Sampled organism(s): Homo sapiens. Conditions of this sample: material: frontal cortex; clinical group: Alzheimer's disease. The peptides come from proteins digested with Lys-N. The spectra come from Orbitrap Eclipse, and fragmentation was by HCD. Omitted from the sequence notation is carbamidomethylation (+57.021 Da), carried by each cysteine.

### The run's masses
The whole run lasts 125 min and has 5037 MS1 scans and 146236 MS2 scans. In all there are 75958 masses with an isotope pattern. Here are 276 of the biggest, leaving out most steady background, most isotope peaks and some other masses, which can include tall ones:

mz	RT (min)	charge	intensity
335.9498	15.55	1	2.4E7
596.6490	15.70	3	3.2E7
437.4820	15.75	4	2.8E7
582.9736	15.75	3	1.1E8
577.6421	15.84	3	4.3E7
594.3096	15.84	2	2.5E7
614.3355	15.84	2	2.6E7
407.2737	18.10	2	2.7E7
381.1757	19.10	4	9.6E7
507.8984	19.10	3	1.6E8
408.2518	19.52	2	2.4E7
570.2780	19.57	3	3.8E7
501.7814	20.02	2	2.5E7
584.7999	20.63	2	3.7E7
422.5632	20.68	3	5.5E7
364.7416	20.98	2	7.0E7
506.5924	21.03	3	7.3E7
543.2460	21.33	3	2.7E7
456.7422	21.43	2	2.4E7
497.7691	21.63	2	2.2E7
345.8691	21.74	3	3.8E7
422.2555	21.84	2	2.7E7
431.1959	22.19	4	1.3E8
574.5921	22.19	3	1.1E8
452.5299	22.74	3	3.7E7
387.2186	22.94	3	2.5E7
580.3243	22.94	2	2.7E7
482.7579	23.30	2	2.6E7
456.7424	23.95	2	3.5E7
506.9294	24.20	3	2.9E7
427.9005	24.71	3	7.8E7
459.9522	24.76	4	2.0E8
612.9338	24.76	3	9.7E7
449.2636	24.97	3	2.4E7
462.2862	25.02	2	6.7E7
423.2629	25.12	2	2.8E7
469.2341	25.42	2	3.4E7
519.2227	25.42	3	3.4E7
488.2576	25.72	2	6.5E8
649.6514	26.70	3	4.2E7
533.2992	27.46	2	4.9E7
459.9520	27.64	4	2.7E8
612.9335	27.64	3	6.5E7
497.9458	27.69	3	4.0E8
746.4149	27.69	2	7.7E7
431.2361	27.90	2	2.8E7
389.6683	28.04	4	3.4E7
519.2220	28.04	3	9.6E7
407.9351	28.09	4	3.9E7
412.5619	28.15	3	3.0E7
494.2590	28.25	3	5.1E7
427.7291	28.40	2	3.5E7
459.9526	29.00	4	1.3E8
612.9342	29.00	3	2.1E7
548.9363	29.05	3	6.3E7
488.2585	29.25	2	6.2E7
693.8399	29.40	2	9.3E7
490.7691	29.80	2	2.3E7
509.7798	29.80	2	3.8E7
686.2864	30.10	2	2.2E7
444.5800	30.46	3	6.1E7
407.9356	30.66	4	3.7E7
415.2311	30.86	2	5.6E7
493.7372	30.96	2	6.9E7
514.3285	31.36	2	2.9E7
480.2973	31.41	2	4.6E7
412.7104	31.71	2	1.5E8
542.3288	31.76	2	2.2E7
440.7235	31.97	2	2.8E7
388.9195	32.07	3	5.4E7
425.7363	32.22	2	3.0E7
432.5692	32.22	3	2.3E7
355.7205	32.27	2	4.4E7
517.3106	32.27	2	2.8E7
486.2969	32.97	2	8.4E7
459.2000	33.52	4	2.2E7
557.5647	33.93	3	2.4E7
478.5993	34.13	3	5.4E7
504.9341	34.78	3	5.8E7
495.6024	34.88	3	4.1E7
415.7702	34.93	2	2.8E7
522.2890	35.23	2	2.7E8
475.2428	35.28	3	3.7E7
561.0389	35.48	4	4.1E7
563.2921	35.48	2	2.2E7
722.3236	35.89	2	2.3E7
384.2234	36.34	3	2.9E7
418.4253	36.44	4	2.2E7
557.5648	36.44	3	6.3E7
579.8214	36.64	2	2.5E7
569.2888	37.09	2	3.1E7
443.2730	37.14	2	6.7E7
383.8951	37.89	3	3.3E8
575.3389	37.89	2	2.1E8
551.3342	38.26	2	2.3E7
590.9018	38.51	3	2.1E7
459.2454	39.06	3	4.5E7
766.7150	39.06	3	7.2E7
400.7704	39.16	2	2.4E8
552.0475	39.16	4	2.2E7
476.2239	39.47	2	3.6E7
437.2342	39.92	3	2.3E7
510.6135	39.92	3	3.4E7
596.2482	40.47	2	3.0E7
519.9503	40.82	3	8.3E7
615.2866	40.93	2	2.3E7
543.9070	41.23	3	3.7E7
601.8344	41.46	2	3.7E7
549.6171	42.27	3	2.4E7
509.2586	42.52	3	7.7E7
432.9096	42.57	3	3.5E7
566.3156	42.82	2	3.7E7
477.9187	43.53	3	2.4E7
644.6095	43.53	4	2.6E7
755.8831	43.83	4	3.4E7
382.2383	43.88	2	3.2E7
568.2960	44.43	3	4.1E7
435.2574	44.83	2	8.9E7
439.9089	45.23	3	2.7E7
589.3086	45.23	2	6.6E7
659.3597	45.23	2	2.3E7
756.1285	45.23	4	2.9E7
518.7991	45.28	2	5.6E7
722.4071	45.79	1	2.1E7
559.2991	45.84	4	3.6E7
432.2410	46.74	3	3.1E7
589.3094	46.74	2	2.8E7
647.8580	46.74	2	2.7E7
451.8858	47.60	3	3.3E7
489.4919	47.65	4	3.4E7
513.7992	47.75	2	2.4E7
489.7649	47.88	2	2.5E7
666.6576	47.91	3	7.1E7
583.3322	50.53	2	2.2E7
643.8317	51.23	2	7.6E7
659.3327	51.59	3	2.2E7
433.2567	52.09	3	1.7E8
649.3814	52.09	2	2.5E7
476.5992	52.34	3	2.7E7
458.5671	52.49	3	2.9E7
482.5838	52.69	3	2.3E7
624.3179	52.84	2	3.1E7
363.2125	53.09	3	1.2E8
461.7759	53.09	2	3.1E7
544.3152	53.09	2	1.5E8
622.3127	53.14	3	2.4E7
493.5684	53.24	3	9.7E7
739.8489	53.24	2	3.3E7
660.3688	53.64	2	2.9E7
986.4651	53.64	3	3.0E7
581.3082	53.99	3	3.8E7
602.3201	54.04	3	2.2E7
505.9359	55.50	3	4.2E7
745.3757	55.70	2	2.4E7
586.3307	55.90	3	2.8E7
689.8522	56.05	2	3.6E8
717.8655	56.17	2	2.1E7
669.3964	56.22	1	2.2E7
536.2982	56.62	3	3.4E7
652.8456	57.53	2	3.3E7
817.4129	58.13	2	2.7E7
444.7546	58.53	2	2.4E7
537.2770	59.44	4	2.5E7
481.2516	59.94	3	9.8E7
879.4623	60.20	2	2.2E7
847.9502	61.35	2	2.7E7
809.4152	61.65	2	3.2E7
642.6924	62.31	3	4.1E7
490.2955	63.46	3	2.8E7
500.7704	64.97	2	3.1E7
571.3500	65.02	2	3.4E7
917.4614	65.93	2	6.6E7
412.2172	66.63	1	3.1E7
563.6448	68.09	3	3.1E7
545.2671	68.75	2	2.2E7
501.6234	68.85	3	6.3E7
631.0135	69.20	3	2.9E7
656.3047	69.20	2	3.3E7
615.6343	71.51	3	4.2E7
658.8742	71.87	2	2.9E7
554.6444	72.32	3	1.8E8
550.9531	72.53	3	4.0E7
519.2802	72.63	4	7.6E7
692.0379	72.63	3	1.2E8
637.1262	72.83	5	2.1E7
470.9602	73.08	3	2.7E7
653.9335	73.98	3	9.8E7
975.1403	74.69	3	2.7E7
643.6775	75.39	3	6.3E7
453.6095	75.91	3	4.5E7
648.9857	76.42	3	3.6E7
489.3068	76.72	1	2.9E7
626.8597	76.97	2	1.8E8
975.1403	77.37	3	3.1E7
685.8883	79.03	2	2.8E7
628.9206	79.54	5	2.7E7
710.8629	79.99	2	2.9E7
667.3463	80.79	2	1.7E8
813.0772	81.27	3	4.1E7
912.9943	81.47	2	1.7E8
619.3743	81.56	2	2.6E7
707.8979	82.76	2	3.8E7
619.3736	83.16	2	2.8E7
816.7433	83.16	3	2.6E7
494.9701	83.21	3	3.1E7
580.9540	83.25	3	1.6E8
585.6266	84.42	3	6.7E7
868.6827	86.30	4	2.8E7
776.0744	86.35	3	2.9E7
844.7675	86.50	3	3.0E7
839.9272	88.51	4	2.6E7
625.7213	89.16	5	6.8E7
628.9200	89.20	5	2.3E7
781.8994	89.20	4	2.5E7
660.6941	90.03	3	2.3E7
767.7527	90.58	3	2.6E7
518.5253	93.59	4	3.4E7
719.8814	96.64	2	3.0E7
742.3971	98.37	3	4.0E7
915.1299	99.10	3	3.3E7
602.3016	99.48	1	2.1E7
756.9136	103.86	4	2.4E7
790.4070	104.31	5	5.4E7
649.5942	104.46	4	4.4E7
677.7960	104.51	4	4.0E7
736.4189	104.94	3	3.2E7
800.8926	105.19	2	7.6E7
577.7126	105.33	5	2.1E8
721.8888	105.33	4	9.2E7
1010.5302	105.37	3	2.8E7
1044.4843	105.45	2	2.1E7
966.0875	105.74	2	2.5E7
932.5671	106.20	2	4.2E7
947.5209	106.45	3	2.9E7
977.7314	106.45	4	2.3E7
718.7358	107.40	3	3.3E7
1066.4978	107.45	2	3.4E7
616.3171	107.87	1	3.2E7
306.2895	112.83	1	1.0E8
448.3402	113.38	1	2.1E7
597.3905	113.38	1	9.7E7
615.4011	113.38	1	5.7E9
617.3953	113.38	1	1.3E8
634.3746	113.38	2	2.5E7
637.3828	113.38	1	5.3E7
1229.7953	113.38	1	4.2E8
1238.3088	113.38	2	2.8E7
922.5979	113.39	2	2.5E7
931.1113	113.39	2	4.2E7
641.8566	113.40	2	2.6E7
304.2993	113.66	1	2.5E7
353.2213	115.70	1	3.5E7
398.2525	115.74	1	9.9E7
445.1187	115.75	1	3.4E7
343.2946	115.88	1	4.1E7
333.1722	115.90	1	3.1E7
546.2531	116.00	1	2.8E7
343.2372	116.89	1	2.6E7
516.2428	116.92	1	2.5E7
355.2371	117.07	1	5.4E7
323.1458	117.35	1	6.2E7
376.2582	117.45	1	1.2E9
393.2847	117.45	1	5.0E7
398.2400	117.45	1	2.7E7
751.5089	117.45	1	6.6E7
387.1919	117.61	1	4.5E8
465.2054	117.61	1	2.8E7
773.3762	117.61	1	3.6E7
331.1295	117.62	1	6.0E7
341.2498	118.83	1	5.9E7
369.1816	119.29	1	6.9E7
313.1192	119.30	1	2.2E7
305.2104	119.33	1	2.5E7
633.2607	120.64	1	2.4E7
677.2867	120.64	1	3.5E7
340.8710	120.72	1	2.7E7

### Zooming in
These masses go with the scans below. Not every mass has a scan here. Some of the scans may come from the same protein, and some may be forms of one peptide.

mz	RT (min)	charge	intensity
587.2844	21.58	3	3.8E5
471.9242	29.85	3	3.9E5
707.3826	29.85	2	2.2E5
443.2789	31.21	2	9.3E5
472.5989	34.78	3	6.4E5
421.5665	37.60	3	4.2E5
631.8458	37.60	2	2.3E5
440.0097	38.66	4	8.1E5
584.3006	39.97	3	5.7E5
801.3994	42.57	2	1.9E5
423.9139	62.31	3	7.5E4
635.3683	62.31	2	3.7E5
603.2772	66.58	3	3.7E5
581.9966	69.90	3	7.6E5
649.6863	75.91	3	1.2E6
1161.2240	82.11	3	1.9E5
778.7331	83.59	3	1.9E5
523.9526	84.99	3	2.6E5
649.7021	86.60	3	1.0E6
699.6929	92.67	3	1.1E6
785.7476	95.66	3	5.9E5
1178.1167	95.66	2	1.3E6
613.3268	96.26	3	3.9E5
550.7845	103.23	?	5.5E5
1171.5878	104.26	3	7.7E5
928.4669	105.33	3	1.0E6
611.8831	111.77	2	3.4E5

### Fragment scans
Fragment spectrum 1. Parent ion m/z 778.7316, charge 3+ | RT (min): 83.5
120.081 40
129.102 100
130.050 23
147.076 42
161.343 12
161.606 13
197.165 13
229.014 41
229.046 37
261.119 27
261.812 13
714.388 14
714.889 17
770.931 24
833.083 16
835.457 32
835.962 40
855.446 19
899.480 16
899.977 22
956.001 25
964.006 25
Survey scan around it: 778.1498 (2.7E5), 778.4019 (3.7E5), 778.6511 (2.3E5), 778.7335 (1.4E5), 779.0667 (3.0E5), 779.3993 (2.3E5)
Leading candidate: KINAEFLRAQQQLEQEFNQ
Estimated confidence: 0.90
Other candidates: none found
Ions assigned:
| m/z | ion |
|---|---|
| 147.076 | y1 |
| 835.962 | b14^2 isotope |
| 120.081 | Imm-F |
| 835.457 | b14^2 |
| 261.119 | y2 |
| 964.006 | b16^2 |
| 770.931 | b13^2 |
| 130.050 | y1-NH3 |
| 899.977 | b15^2 isotope |
| 714.889 | b12^2 isotope |
| 899.480 | b15^2 |
| 714.388 | b12^2 |

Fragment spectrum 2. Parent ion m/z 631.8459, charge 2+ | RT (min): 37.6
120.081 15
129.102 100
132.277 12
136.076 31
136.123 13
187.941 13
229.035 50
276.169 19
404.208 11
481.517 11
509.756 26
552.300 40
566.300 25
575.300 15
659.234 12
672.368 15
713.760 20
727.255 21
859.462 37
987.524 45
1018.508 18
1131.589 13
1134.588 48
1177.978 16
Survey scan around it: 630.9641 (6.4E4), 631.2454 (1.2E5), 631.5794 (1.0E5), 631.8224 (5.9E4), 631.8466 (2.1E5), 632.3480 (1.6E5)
Leading candidate: KFQGGREASGIL
Estimated confidence: 0.90
Other candidates: none found
Ions assigned:
| m/z | ion |
|---|---|
| 1134.588 | y11 |
| 987.524 | y10 |
| 859.462 | y9 |
| 509.756 | b10^2 |
| 566.300 | b11^2 |
| 276.169 | b2 |
| 1018.508 | b10 |
| 120.081 | Imm-F |
| 1131.589 | b11 |

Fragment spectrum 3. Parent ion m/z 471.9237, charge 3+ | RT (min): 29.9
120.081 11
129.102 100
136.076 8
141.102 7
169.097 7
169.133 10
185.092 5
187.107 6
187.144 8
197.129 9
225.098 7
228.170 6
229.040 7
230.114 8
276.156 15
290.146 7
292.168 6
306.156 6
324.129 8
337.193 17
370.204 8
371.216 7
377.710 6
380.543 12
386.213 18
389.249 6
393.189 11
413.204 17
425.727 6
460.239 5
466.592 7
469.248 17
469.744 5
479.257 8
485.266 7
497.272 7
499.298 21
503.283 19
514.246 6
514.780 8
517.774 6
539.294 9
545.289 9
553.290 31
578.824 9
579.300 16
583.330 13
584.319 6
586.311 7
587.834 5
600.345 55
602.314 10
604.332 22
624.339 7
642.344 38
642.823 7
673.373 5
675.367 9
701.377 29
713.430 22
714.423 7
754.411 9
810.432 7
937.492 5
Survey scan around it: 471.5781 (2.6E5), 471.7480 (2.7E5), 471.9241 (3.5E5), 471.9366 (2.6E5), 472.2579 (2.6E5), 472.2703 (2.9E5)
Leading candidate: KTPVTDPATGAVKE
Estimated confidence: 0.90
Other candidates: none found
Ions assigned:
| m/z | ion |
|---|---|
| 642.344 | b6 |
| 604.332 | y6 |
| 503.283 | y5 |
| 276.156 | y2 |
| 754.411 | y8-H2O |
| 675.367 | y7 |
| 370.204 | b7^2 |
| 810.432 | b8 |
| 624.339 | b6-H2O |
| 485.266 | y5-H2O |
| 377.710 | y8-H2O^2 |

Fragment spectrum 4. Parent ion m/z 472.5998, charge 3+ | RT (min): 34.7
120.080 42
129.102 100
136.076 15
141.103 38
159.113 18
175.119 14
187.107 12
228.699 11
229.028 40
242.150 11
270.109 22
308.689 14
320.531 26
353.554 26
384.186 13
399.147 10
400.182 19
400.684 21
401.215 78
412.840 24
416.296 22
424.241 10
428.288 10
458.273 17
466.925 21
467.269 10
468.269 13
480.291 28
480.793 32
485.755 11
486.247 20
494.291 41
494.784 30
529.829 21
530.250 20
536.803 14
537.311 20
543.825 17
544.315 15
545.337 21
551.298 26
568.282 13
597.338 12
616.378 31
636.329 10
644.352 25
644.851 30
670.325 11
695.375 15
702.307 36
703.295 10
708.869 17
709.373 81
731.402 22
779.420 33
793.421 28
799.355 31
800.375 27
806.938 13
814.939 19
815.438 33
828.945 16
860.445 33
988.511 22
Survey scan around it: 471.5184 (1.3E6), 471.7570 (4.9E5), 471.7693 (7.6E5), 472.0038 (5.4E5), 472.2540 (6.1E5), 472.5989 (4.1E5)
Leading candidate: KSVLQEDAEKLR
Estimated confidence: 0.99
Other candidates: none found
Ions assigned:
| m/z | ion |
|---|---|
| 860.445 | y7 |
| 616.378 | y5 |
| 644.851 | y11^2 isotope |
| 551.298 | y9^2 |
| 644.352 | y11^2 |
| 416.296 | y3 |
| 988.511 | y8 |
| 731.402 | y6 |
| 466.925 | parent-NH3^3 |
| 545.337 | y4 |
| 486.247 | y8-NH3^2 |
| 308.689 | y5^2 |
| 175.119 | y1 |
| 485.755 | y8-H2O^2 |
| 428.288 | b4 |

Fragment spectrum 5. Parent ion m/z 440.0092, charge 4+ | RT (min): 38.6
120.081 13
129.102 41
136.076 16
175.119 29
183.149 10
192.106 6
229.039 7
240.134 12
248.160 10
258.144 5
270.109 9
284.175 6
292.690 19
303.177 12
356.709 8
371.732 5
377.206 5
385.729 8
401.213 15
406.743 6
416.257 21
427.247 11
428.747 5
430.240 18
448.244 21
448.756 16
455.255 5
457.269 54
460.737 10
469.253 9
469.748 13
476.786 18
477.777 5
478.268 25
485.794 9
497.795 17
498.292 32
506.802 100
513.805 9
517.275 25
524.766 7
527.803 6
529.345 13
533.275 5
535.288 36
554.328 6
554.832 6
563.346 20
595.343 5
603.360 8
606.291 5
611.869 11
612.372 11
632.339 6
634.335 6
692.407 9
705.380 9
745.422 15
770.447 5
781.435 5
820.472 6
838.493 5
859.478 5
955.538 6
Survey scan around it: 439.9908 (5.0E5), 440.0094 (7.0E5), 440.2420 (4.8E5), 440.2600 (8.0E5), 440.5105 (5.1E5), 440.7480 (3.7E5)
Leading candidate: KATFSPIVTVEPRRR
Estimated confidence: 0.99
Other candidates: none found
Ions assigned:
| m/z | ion |
|---|---|
| 506.802 | y8^2 |
| 457.269 | y7^2 |
| 535.288 | b5 |
| 498.292 | y8-NH3^2 |
| 175.119 | y1 |
| 517.275 | b5-H2O |
| 563.346 | y9^2 |
| 292.690 | y4^2 |
| 430.240 | b4-H2O |
| 497.795 | y8-H2O^2 |
| 448.756 | y7-NH3^2 |
| 745.422 | b7 |
| 120.081 | Imm-F |
| 612.372 | y10^2 isotope |
| 611.869 | y10^2 |
| 513.805 | b10-H2O^2 |
| 603.360 | y10-NH3^2 |
| 632.339 | b6 |
| 406.743 | y6^2 |
| 284.175 | y4-NH3^2 |
| 554.832 | y9-NH3^2 |
| 770.447 | y13-H2O^2 |

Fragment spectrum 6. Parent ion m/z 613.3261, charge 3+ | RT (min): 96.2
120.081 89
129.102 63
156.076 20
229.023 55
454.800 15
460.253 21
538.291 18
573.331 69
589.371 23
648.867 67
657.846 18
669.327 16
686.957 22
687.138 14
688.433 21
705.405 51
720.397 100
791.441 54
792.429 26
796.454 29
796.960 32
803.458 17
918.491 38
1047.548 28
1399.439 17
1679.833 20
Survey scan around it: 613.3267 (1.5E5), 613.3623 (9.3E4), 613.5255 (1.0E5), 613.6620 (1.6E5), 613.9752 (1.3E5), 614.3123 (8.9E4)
Leading candidate: KLLSFVDDEAFIRDVA
Estimated confidence: 0.99
Other candidates: none found
Ions assigned:
| m/z | ion |
|---|---|
| 720.397 | y6 |
| 120.081 | Imm-F |
| 573.331 | y5 |
| 791.441 | y7 |
| 918.491 | b8 |
| 1047.548 | b9 |
| 589.371 | b5 |
| 460.253 | y4 |
| 688.433 | b6 |
| 803.458 | b7 |

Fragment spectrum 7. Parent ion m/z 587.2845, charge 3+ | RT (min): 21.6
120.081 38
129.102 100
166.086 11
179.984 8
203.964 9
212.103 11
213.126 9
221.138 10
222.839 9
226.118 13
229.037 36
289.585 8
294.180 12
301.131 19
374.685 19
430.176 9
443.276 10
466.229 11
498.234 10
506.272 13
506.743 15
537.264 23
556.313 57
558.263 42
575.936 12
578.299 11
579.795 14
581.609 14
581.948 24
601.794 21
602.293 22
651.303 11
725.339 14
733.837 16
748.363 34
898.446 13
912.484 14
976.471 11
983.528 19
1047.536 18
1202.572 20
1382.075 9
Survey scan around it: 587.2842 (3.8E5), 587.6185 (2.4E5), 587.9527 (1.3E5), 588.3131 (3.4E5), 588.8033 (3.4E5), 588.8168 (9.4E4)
Leading candidate: KEYHPDKNPNAGDKF
Estimated confidence: 0.99
Other candidates: none found
Ions assigned:
| m/z | ion |
|---|---|
| 558.263 | b4 |
| 120.081 | Imm-F |
| 748.363 | y7 |
| 581.948 | parent-NH3^3 isotope |
| 537.264 | y5 |
| 602.293 | y11^2 isotope |
| 601.794 | y11^2 |
| 1202.572 | y11 |
| 374.685 | y7^2 |
| 733.837 | b13^2 |
| 506.743 | b8^2 |
| 581.609 | parent-NH3^3 |
| 898.446 | b7 |
| 294.180 | y2 |
| 466.229 | y4 |
| 166.086 | y1 |
| 651.303 | y6 |
| 498.234 | b8-NH3^2 |

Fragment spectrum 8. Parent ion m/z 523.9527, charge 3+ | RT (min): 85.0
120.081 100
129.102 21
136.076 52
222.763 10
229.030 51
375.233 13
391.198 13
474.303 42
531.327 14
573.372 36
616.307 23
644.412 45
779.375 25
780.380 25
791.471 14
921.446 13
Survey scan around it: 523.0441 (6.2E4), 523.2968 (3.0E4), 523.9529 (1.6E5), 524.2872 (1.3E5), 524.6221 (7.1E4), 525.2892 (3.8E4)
Leading candidate: KDFPQYFAVVSRI
Estimated confidence: 0.99
Other candidates: none found
Ions assigned:
| m/z | ion |
|---|---|
| 120.081 | Imm-F |
| 136.076 | Imm-Y |
| 644.412 | y6 |
| 474.303 | y4 |
| 573.372 | y5 |
| 779.375 | b6 |
| 616.307 | b5 |
| 791.471 | y7 |
| 391.198 | b3 |
| 375.233 | y3 |

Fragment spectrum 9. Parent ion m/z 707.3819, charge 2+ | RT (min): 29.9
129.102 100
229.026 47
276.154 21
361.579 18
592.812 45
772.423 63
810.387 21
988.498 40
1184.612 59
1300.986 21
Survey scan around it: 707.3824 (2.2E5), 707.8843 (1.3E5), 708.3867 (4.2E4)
Leading candidate: KTPVTDPATGAVKE
Estimated confidence: 0.90
Other candidates: none found
Ions assigned:
| m/z | ion |
|---|---|
| 772.423 | y8 |
| 1184.612 | y12 |
| 592.812 | y12^2 |
| 988.498 | y10 |
| 276.154 | y2 |

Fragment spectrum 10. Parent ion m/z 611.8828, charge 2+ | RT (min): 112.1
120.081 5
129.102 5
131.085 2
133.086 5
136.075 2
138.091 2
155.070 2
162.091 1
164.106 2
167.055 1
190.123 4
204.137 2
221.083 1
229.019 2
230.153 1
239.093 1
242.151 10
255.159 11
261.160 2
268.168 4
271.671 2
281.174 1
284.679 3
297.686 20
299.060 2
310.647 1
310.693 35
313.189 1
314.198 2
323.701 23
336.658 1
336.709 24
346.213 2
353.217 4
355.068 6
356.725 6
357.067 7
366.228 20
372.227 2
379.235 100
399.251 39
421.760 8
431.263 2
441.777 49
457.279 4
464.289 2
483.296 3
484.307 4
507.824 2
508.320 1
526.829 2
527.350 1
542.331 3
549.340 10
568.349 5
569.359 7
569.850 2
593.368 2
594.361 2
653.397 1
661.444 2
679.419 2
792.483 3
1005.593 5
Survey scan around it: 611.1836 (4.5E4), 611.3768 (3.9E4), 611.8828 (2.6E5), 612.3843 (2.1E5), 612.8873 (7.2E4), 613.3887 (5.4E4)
Leading candidate: not identified

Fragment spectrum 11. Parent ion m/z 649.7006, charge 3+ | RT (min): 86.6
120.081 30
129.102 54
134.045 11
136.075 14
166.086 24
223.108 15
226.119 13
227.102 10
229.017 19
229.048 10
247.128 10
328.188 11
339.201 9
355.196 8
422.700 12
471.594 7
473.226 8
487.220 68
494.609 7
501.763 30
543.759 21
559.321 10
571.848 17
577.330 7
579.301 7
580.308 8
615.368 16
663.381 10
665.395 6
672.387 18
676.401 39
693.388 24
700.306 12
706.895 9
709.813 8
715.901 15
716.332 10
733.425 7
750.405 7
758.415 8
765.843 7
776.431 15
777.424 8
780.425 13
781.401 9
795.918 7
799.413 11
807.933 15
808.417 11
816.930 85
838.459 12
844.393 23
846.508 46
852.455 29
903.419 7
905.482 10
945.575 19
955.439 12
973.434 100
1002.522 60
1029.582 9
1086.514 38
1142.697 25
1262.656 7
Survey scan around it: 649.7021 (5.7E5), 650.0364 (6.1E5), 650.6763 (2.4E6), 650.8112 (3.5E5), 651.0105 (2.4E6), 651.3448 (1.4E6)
Leading candidate: KAYLTVLGVPEKPQISGF
Estimated confidence: 0.90
Other candidates: none found
Ions assigned:
| m/z | ion |
|---|---|
| 1002.522 | y9 |
| 846.508 | b8 |
| 676.401 | b6 |
| 120.081 | Imm-F |
| 501.763 | y9^2 |
| 693.388 | int(PEKPQI) |
| 166.086 | y1 |
| 945.575 | b9 |
| 776.431 | y7 |
| 223.108 | y2 |
| 136.075 | Imm-Y |
| 905.482 | y8 |
| 559.321 | b5-H2O |
| 339.201 | int(PQI) |
| 580.308 | int(PEKPQ) |
| 355.196 | int(PEK) |
| 758.415 | y7-H2O |
| 577.330 | b5 |

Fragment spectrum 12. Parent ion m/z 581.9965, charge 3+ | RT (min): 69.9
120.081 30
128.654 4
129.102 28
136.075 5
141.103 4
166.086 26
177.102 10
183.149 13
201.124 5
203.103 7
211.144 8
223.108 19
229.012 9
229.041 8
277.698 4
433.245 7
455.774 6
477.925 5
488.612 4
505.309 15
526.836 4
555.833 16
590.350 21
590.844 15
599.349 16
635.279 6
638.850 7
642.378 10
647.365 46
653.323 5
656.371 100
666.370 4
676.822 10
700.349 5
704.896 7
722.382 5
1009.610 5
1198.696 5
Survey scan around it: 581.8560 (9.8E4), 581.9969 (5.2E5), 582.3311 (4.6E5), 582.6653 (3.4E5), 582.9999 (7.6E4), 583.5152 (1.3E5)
Leading candidate: KALVERGGVVTSNPLGF
Estimated confidence: 0.99
Other candidates: none found
Ions assigned:
| m/z | ion |
|---|---|
| 656.371 | b13^2 |
| 647.365 | b13-H2O^2 |
| 120.081 | Imm-F |
| 166.086 | y1 |
| 590.350 | b12-H2O^2 |
| 223.108 | y2 |
| 555.833 | b11^2 |
| 599.349 | b12^2 |
| 505.309 | b10^2 |
| 183.149 | int(PL-CO) |
| 211.144 | int(PL) |
| 704.896 | b14^2 |
| 433.245 | y4 |
| 455.774 | b9^2 |
| 1009.610 | b10 |
| 201.124 | int(VT) |
| 477.925 | y14^3 |

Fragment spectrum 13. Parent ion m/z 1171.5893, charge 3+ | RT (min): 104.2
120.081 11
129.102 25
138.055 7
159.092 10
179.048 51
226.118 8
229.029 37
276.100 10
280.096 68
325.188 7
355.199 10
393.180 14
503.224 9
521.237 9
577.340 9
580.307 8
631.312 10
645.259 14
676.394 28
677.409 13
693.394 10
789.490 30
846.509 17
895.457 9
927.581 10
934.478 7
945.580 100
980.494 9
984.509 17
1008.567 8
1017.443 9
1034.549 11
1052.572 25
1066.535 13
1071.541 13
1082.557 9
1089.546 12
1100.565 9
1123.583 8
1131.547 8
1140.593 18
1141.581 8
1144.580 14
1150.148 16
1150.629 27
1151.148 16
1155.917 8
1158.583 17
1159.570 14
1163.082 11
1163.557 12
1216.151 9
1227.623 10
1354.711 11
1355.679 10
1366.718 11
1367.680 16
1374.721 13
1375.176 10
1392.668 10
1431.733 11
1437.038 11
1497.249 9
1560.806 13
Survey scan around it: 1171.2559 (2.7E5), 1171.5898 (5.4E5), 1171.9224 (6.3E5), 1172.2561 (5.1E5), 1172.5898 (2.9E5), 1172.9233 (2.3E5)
Leading candidate: KAYLTVLGVPEKPQISGFSSPVM[Oxidation]EGDLMQLTC picked at isotope +1
Estimated confidence: 0.45
Other candidates: KAYLTVLGVPEKPQISGFSSPVMEGDLM[Oxidation]QLTC picked at isotope +1 - 0.40
Ions assigned, assuming the first:
| m/z | ion |
|---|---|
| 945.580 | b9 |
| 280.096 | y2 |
| 179.048 | y1 |
| 789.490 | b7 |
| 676.394 | b6 |
| 846.509 | b8 |
| 1150.148 | b22^2 |
| 393.180 | y3 |
| 645.259 | int(PVM[Oxidation]EGD) |
| 120.081 | Imm-F |
| 355.199 | int(PEK) |
| 693.394 | int(PEKPQI) |
| 927.581 | b9-H2O |
| 521.237 | y4 |
| 577.340 | b5 |
| 503.224 | y4-H2O |
| 1008.567 | b19^2 |
| 580.307 | int(PEKPQ) |

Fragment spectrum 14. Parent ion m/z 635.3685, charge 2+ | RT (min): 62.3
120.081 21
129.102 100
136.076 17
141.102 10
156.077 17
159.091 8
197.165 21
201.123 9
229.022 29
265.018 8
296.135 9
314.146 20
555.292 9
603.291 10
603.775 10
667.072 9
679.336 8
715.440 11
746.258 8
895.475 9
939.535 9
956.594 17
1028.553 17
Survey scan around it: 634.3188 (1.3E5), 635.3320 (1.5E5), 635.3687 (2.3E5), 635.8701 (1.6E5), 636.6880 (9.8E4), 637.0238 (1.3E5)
Leading candidate: KIVNFLLQHSA
Estimated confidence: 0.90
Other candidates: none found
Ions assigned:
| m/z | ion |
|---|---|
| 120.081 | Imm-F |
| 314.146 | y3 |
| 1028.553 | y9 |
| 956.594 | b8 |
| 296.135 | y3-H2O |
| 555.292 | y5 |

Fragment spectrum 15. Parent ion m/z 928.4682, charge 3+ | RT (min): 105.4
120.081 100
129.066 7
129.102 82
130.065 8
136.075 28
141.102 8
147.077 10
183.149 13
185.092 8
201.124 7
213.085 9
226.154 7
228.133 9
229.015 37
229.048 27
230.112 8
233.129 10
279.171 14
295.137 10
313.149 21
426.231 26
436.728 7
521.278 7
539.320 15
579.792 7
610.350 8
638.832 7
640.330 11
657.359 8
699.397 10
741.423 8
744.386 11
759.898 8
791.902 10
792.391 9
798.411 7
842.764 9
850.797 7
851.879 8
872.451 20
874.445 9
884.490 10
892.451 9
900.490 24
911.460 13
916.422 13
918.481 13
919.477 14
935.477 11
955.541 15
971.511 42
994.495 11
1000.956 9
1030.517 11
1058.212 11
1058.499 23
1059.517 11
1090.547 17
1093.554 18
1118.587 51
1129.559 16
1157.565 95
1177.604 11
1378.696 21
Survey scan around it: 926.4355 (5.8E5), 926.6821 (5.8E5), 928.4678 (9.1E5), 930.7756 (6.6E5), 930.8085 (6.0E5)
Leading candidate: KGQLTTDQVFPYPSVLNEEQTQFL picked at isotope +1
Estimated confidence: 0.85
Other candidates: none found
Ions assigned:
| m/z | ion |
|---|---|
| 120.081 | Imm-F |
| 1118.587 | b10 |
| 971.511 | b9 |
| 136.075 | Imm-Y |
| 1378.696 | b12 |
| 872.451 | b8 |
| 1129.559 | b20-NH3^2 |
| 279.171 | y2 |
| 744.386 | b7 |
| 640.330 | int(PSVLNE) |
| 657.359 | int(PYPSVL) |
| 436.728 | b8^2 |

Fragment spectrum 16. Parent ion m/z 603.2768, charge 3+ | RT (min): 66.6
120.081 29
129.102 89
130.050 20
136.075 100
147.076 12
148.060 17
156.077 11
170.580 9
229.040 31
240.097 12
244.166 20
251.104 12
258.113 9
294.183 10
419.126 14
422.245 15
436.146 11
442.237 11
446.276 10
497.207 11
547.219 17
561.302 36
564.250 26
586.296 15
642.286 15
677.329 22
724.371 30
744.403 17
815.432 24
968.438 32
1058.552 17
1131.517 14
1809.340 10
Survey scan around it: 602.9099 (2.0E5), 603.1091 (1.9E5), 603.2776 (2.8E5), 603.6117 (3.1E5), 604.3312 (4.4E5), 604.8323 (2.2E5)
Leading candidate: KVFADYEDYIKCQE
Estimated confidence: 0.99
Other candidates: none found
Ions assigned:
| m/z | ion |
|---|---|
| 136.075 | Imm-Y |
| 561.302 | b5 |
| 968.438 | b8 |
| 724.371 | b6 |
| 120.081 | Imm-F |
| 564.250 | y4 |
| 677.329 | y5 |
| 130.050 | y1-H2O |
| 547.219 | y4-NH3 |
| 148.060 | y1 |
| 1131.517 | b9 |
| 419.126 | y3-NH3 |
| 436.146 | y3 |
| 497.207 | int(FADY) |
| 446.276 | b4 |
| 258.113 | y2-H2O |

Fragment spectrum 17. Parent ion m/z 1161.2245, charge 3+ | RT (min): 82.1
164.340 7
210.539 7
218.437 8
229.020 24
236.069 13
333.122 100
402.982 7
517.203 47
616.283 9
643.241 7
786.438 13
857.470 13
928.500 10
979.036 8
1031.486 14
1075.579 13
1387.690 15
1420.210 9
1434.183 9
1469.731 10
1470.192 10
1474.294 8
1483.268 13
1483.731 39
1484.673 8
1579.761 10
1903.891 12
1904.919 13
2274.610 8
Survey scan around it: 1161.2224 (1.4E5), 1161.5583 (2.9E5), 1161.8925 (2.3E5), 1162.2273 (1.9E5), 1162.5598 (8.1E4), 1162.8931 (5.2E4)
Leading candidate: KLASGETVAAFCLTEPSSGSDAASIRTSAVPSPCG
Estimated confidence: 0.90
Other candidates: none found
Ions assigned:
| m/z | ion |
|---|---|
| 333.122 | y3 |
| 517.203 | y5 |
| 1031.486 | y10 |
| 786.438 | b8 |
| 1075.579 | b11 |
| 236.069 | y2 |
| 857.470 | b9 |
| 1903.891 | y20 |
| 928.500 | b10 |
| 616.283 | y6 |

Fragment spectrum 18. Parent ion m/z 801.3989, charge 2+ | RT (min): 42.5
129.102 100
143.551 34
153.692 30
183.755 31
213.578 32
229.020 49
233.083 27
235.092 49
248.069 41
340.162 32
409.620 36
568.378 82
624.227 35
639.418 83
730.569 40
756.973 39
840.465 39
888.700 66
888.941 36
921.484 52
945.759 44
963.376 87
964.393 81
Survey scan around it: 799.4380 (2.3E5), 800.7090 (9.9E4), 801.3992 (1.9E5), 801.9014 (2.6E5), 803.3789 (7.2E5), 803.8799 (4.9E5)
Leading candidate: KQVLVAPGNAGTACSE
Estimated confidence: 0.90
Other candidates: none found
Ions assigned:
| m/z | ion |
|---|---|
| 963.376 | y10 |
| 639.418 | b6 |
| 568.378 | b5 |
| 235.092 | y2 |
| 624.227 | y6 |
| 340.162 | int(APGN) |

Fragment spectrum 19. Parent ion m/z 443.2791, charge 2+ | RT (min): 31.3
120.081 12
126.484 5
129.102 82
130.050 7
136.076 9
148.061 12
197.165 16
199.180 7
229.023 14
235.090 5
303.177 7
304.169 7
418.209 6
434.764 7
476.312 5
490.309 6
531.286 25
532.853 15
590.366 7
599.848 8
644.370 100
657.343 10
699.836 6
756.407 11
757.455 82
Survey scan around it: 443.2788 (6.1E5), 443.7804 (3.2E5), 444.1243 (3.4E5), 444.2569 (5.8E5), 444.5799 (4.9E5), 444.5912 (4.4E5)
Leading candidate: KLLLDRGA
Estimated confidence: 0.99
Other candidates: none found
Ions assigned:
| m/z | ion |
|---|---|
| 644.370 | y6 |
| 757.455 | y7 |
| 531.286 | y5 |
| 434.764 | parent-NH3^2 |
| 303.177 | y3 |

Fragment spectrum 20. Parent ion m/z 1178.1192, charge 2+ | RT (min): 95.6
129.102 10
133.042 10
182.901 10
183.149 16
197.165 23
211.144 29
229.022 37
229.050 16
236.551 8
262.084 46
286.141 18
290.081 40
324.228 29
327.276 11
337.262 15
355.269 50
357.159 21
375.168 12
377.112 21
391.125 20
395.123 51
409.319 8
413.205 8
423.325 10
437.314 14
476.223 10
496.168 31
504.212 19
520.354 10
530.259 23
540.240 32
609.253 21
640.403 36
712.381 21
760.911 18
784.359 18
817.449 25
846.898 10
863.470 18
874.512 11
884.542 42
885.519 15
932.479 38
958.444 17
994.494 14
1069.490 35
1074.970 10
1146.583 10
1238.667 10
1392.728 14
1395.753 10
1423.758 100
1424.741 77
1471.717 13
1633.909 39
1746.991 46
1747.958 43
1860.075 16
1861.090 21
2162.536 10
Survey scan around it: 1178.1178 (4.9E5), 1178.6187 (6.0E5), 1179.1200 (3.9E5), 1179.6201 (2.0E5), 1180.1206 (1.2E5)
Leading candidate: KIIPSTPFPQEGQPLILTCES
Estimated confidence: 0.99
Other candidates: none found
Ions assigned:
| m/z | ion |
|---|---|
| 1423.758 | b13 |
| 395.123 | y3 |
| 355.269 | b3 |
| 1746.991 | b16 |
| 1633.909 | b15 |
| 932.479 | y8 |
| 640.403 | b6 |
| 540.240 | int(PQEGQ) |
| 496.168 | y4 |
| 324.228 | int(IIP) |
| 817.449 | b15^2 |
| 530.259 | int(PSTPF) |
| 377.112 | y3-H2O |
| 609.253 | y5 |
| 357.159 | int(LTC-H2O) |
| 1861.090 | b17 isotope |
| 712.381 | b13^2 |
| 391.125 | int(TCE) |
| 504.212 | int(LTCE) |
| 286.141 | int(PST) |
| 760.911 | b14^2 |
| 1860.075 | b17 |
| 337.262 | b3-H2O |
| 437.314 | int(PLIL) |
| 1471.717 | y13 |
| 375.168 | int(LTC) |
| 327.276 | a3 |
| 133.042 | Imm-C(cam) |
| 1238.667 | b11 |

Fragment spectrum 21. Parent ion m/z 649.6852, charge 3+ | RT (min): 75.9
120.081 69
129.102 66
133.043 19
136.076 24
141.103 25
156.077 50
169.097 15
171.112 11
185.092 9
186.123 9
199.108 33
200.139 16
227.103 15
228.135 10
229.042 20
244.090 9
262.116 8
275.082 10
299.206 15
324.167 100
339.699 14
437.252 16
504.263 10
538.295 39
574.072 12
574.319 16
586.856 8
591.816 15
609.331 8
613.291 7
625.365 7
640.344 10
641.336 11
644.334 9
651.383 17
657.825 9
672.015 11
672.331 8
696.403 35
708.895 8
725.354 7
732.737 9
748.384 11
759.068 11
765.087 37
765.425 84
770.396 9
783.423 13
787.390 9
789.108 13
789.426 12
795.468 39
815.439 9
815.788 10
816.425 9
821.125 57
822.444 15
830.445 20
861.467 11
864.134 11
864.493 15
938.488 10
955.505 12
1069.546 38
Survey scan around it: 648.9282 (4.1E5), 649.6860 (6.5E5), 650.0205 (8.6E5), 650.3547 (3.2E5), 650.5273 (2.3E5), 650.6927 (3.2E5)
Leading candidate: KGLPQTAVCNLNITLPAH
Estimated confidence: 0.99
Other candidates: none found
Ions assigned:
| m/z | ion |
|---|---|
| 324.167 | y3 |
| 765.425 | y7 |
| 156.077 | y1 |
| 795.468 | b8 |
| 538.295 | y5 |
| 1069.546 | b10 |
| 696.403 | b7 |
| 141.103 | b3-H2O^2 |
| 133.043 | Imm-C(cam) |
| 651.383 | y6 |
| 200.139 | int(NL-CO) |
| 437.252 | y4 |
| 299.206 | b3 |
| 169.097 | b2-NH3 |
| 591.816 | b11^2 |
| 339.699 | b7-H2O^2 |
| 955.505 | b9 |
| 171.112 | int(GL) |
| 228.135 | int(NL) |
| 275.082 | int(CN) |
| 186.123 | b2 |
| 625.365 | b6 |

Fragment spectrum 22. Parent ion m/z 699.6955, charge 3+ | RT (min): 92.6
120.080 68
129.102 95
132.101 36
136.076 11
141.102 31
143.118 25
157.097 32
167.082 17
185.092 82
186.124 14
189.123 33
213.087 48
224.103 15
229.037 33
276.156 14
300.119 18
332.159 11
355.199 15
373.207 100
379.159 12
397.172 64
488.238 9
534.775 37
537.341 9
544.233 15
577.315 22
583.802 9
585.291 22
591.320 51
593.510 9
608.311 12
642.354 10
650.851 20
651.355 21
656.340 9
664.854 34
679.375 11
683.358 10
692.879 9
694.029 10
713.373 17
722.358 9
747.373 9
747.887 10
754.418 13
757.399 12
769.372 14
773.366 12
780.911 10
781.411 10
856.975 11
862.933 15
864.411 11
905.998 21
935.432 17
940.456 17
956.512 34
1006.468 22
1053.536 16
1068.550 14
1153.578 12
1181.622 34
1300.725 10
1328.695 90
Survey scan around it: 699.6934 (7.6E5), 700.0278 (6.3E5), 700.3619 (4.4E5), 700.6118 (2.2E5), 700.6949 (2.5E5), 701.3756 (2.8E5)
Leading candidate: KFLLDHQGELFPSPDPSGL
Estimated confidence: 0.99
Other candidates: none found
Ions assigned:
| m/z | ion |
|---|---|
| 373.207 | y4 |
| 1328.695 | b11 |
| 185.092 | int(PS) |
| 120.080 | Imm-F |
| 397.172 | int(PSPD) |
| 591.320 | b10^2 |
| 213.087 | int(PD) |
| 534.775 | b9^2 |
| 132.101 | y1 |
| 664.854 | b11^2 |
| 1181.622 | b10 |
| 189.123 | y2 |
| 157.097 | int(PS-CO) |
| 585.291 | y6 |
| 300.119 | int(SPD) |
| 167.082 | int(PS-H2O) |
| 713.373 | b12^2 |
| 862.933 | b15^2 |
| 355.199 | y4-H2O |
| 769.372 | y8 |
| 276.156 | y3 |
| 186.124 | b3-H2O^2 |
| 1068.550 | b9 |
| 754.418 | b6 |
| 332.159 | int(FPS) |
| 747.887 | b13-H2O^2 |
| 694.029 | parent-NH3^3 |
| 488.238 | y5 |
| 656.340 | b11-NH3^2 |

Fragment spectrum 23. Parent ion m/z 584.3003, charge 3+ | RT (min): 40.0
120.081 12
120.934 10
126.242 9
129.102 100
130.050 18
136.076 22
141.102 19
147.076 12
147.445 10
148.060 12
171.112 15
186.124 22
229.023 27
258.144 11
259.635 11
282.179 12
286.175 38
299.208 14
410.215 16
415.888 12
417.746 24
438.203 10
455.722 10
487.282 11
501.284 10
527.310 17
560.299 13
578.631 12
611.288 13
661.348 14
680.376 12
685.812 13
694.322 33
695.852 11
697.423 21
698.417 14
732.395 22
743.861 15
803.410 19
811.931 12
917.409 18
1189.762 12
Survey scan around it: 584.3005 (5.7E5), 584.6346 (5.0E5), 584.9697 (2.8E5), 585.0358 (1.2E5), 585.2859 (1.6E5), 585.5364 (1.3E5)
Leading candidate: KSGLTPLHVAAHYDNQ
Estimated confidence: 0.90
Other candidates: none found
Ions assigned:
| m/z | ion |
|---|---|
| 417.746 | b8^2 |
| 136.076 | Imm-Y |
| 697.423 | b7 |
| 130.050 | y1-NH3 |
| 917.409 | y8 |
| 147.076 | y1 |
| 487.282 | b5 |

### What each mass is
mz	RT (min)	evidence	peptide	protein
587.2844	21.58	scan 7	KEYHPDKNPNAGDKF	DNAJA2
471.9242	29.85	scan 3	KTPVTDPATGAVKE	ACADVL
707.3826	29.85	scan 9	KTPVTDPATGAVKE	ACADVL
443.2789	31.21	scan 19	KLLLDRGA	ANK3
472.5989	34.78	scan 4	KSVLQEDAEKLR	RABEP1
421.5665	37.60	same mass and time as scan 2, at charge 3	KFQGGREASGIL	LSM7
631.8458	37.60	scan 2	KFQGGREASGIL	LSM7
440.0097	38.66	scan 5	KATFSPIVTVEPRRR	ANK3
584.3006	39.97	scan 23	KSGLTPLHVAAHYDNQ	ANK3
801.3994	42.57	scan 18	KQVLVAPGNAGTACSE	GART
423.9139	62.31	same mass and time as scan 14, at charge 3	KIVNFLLQHSA	ANK3
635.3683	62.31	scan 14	KIVNFLLQHSA	ANK3
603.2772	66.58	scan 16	KVFADYEDYIKCQE	PYGM
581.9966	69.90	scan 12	KALVERGGVVTSNPLGF	ACADVL
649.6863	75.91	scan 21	KGLPQTAVCNLNITLPAH	ANK3
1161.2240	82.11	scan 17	KLASGETVAAFCLTEPSSGSDAASIRTSAVPSPCG	ACADVL
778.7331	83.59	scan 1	KINAEFLRAQQQLEQEFNQ	RABEP1
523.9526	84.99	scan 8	KDFPQYFAVVSRI	ANK3
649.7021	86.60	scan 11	KAYLTVLGVPEKPQISGF	CADM2
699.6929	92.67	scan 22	KFLLDHQGELFPSPDPSGL	ARHGAP1
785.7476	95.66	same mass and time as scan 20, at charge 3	KIIPSTPFPQEGQPLILTCES	CADM2
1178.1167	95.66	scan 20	KIIPSTPFPQEGQPLILTCES	CADM2
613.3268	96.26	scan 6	KLLSFVDDEAFIRDVA	PYGM
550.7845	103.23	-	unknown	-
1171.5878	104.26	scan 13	KAYLTVLGVPEKPQISGFSSPVM[Oxidation]EGDLMQLTC picked at isotope +1 (site uncertain)	CADM2
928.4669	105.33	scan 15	KGQLTTDQVFPYPSVLNEEQTQFL picked at isotope +1	ACADVL
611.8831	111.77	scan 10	unknown	-

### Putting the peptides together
- Scans 1 and 4: 2 peptides of Rab GTPase-binding effector protein 1 (RABEP1, Q15276). These scans cover residues 23-41 and 245-256 of its 862 residues.
- Scans 3, 9, 12, 15 and 17: 4 peptides of Very long-chain specific acyl-CoA dehydrogenase, mitochondrial (ACADVL, P49748). These scans cover residues 79-102, 204-238, 264-277 and 639-655 of its 655 residues.
- Scans 5, 8, 14, 19, 21 and 23: 6 peptides of Ankyrin-3 (ANK3, Q12955). These scans cover residues 285-292, 596-611, 744-754, 1128-1140, 1196-1210 and 1422-1439 of its 4377 residues.
- Scans 6 and 16: 2 peptides of Glycogen phosphorylase, muscle form (PYGM, P11217). These scans cover residues 521-536 and 773-786 of its 842 residues.
- Scans 11, 13 and 20: 3 peptides of Cell adhesion molecule 2 (CADM2, Q8N3J6). These scans cover residues 115-146 and 230-250 of its 435 residues.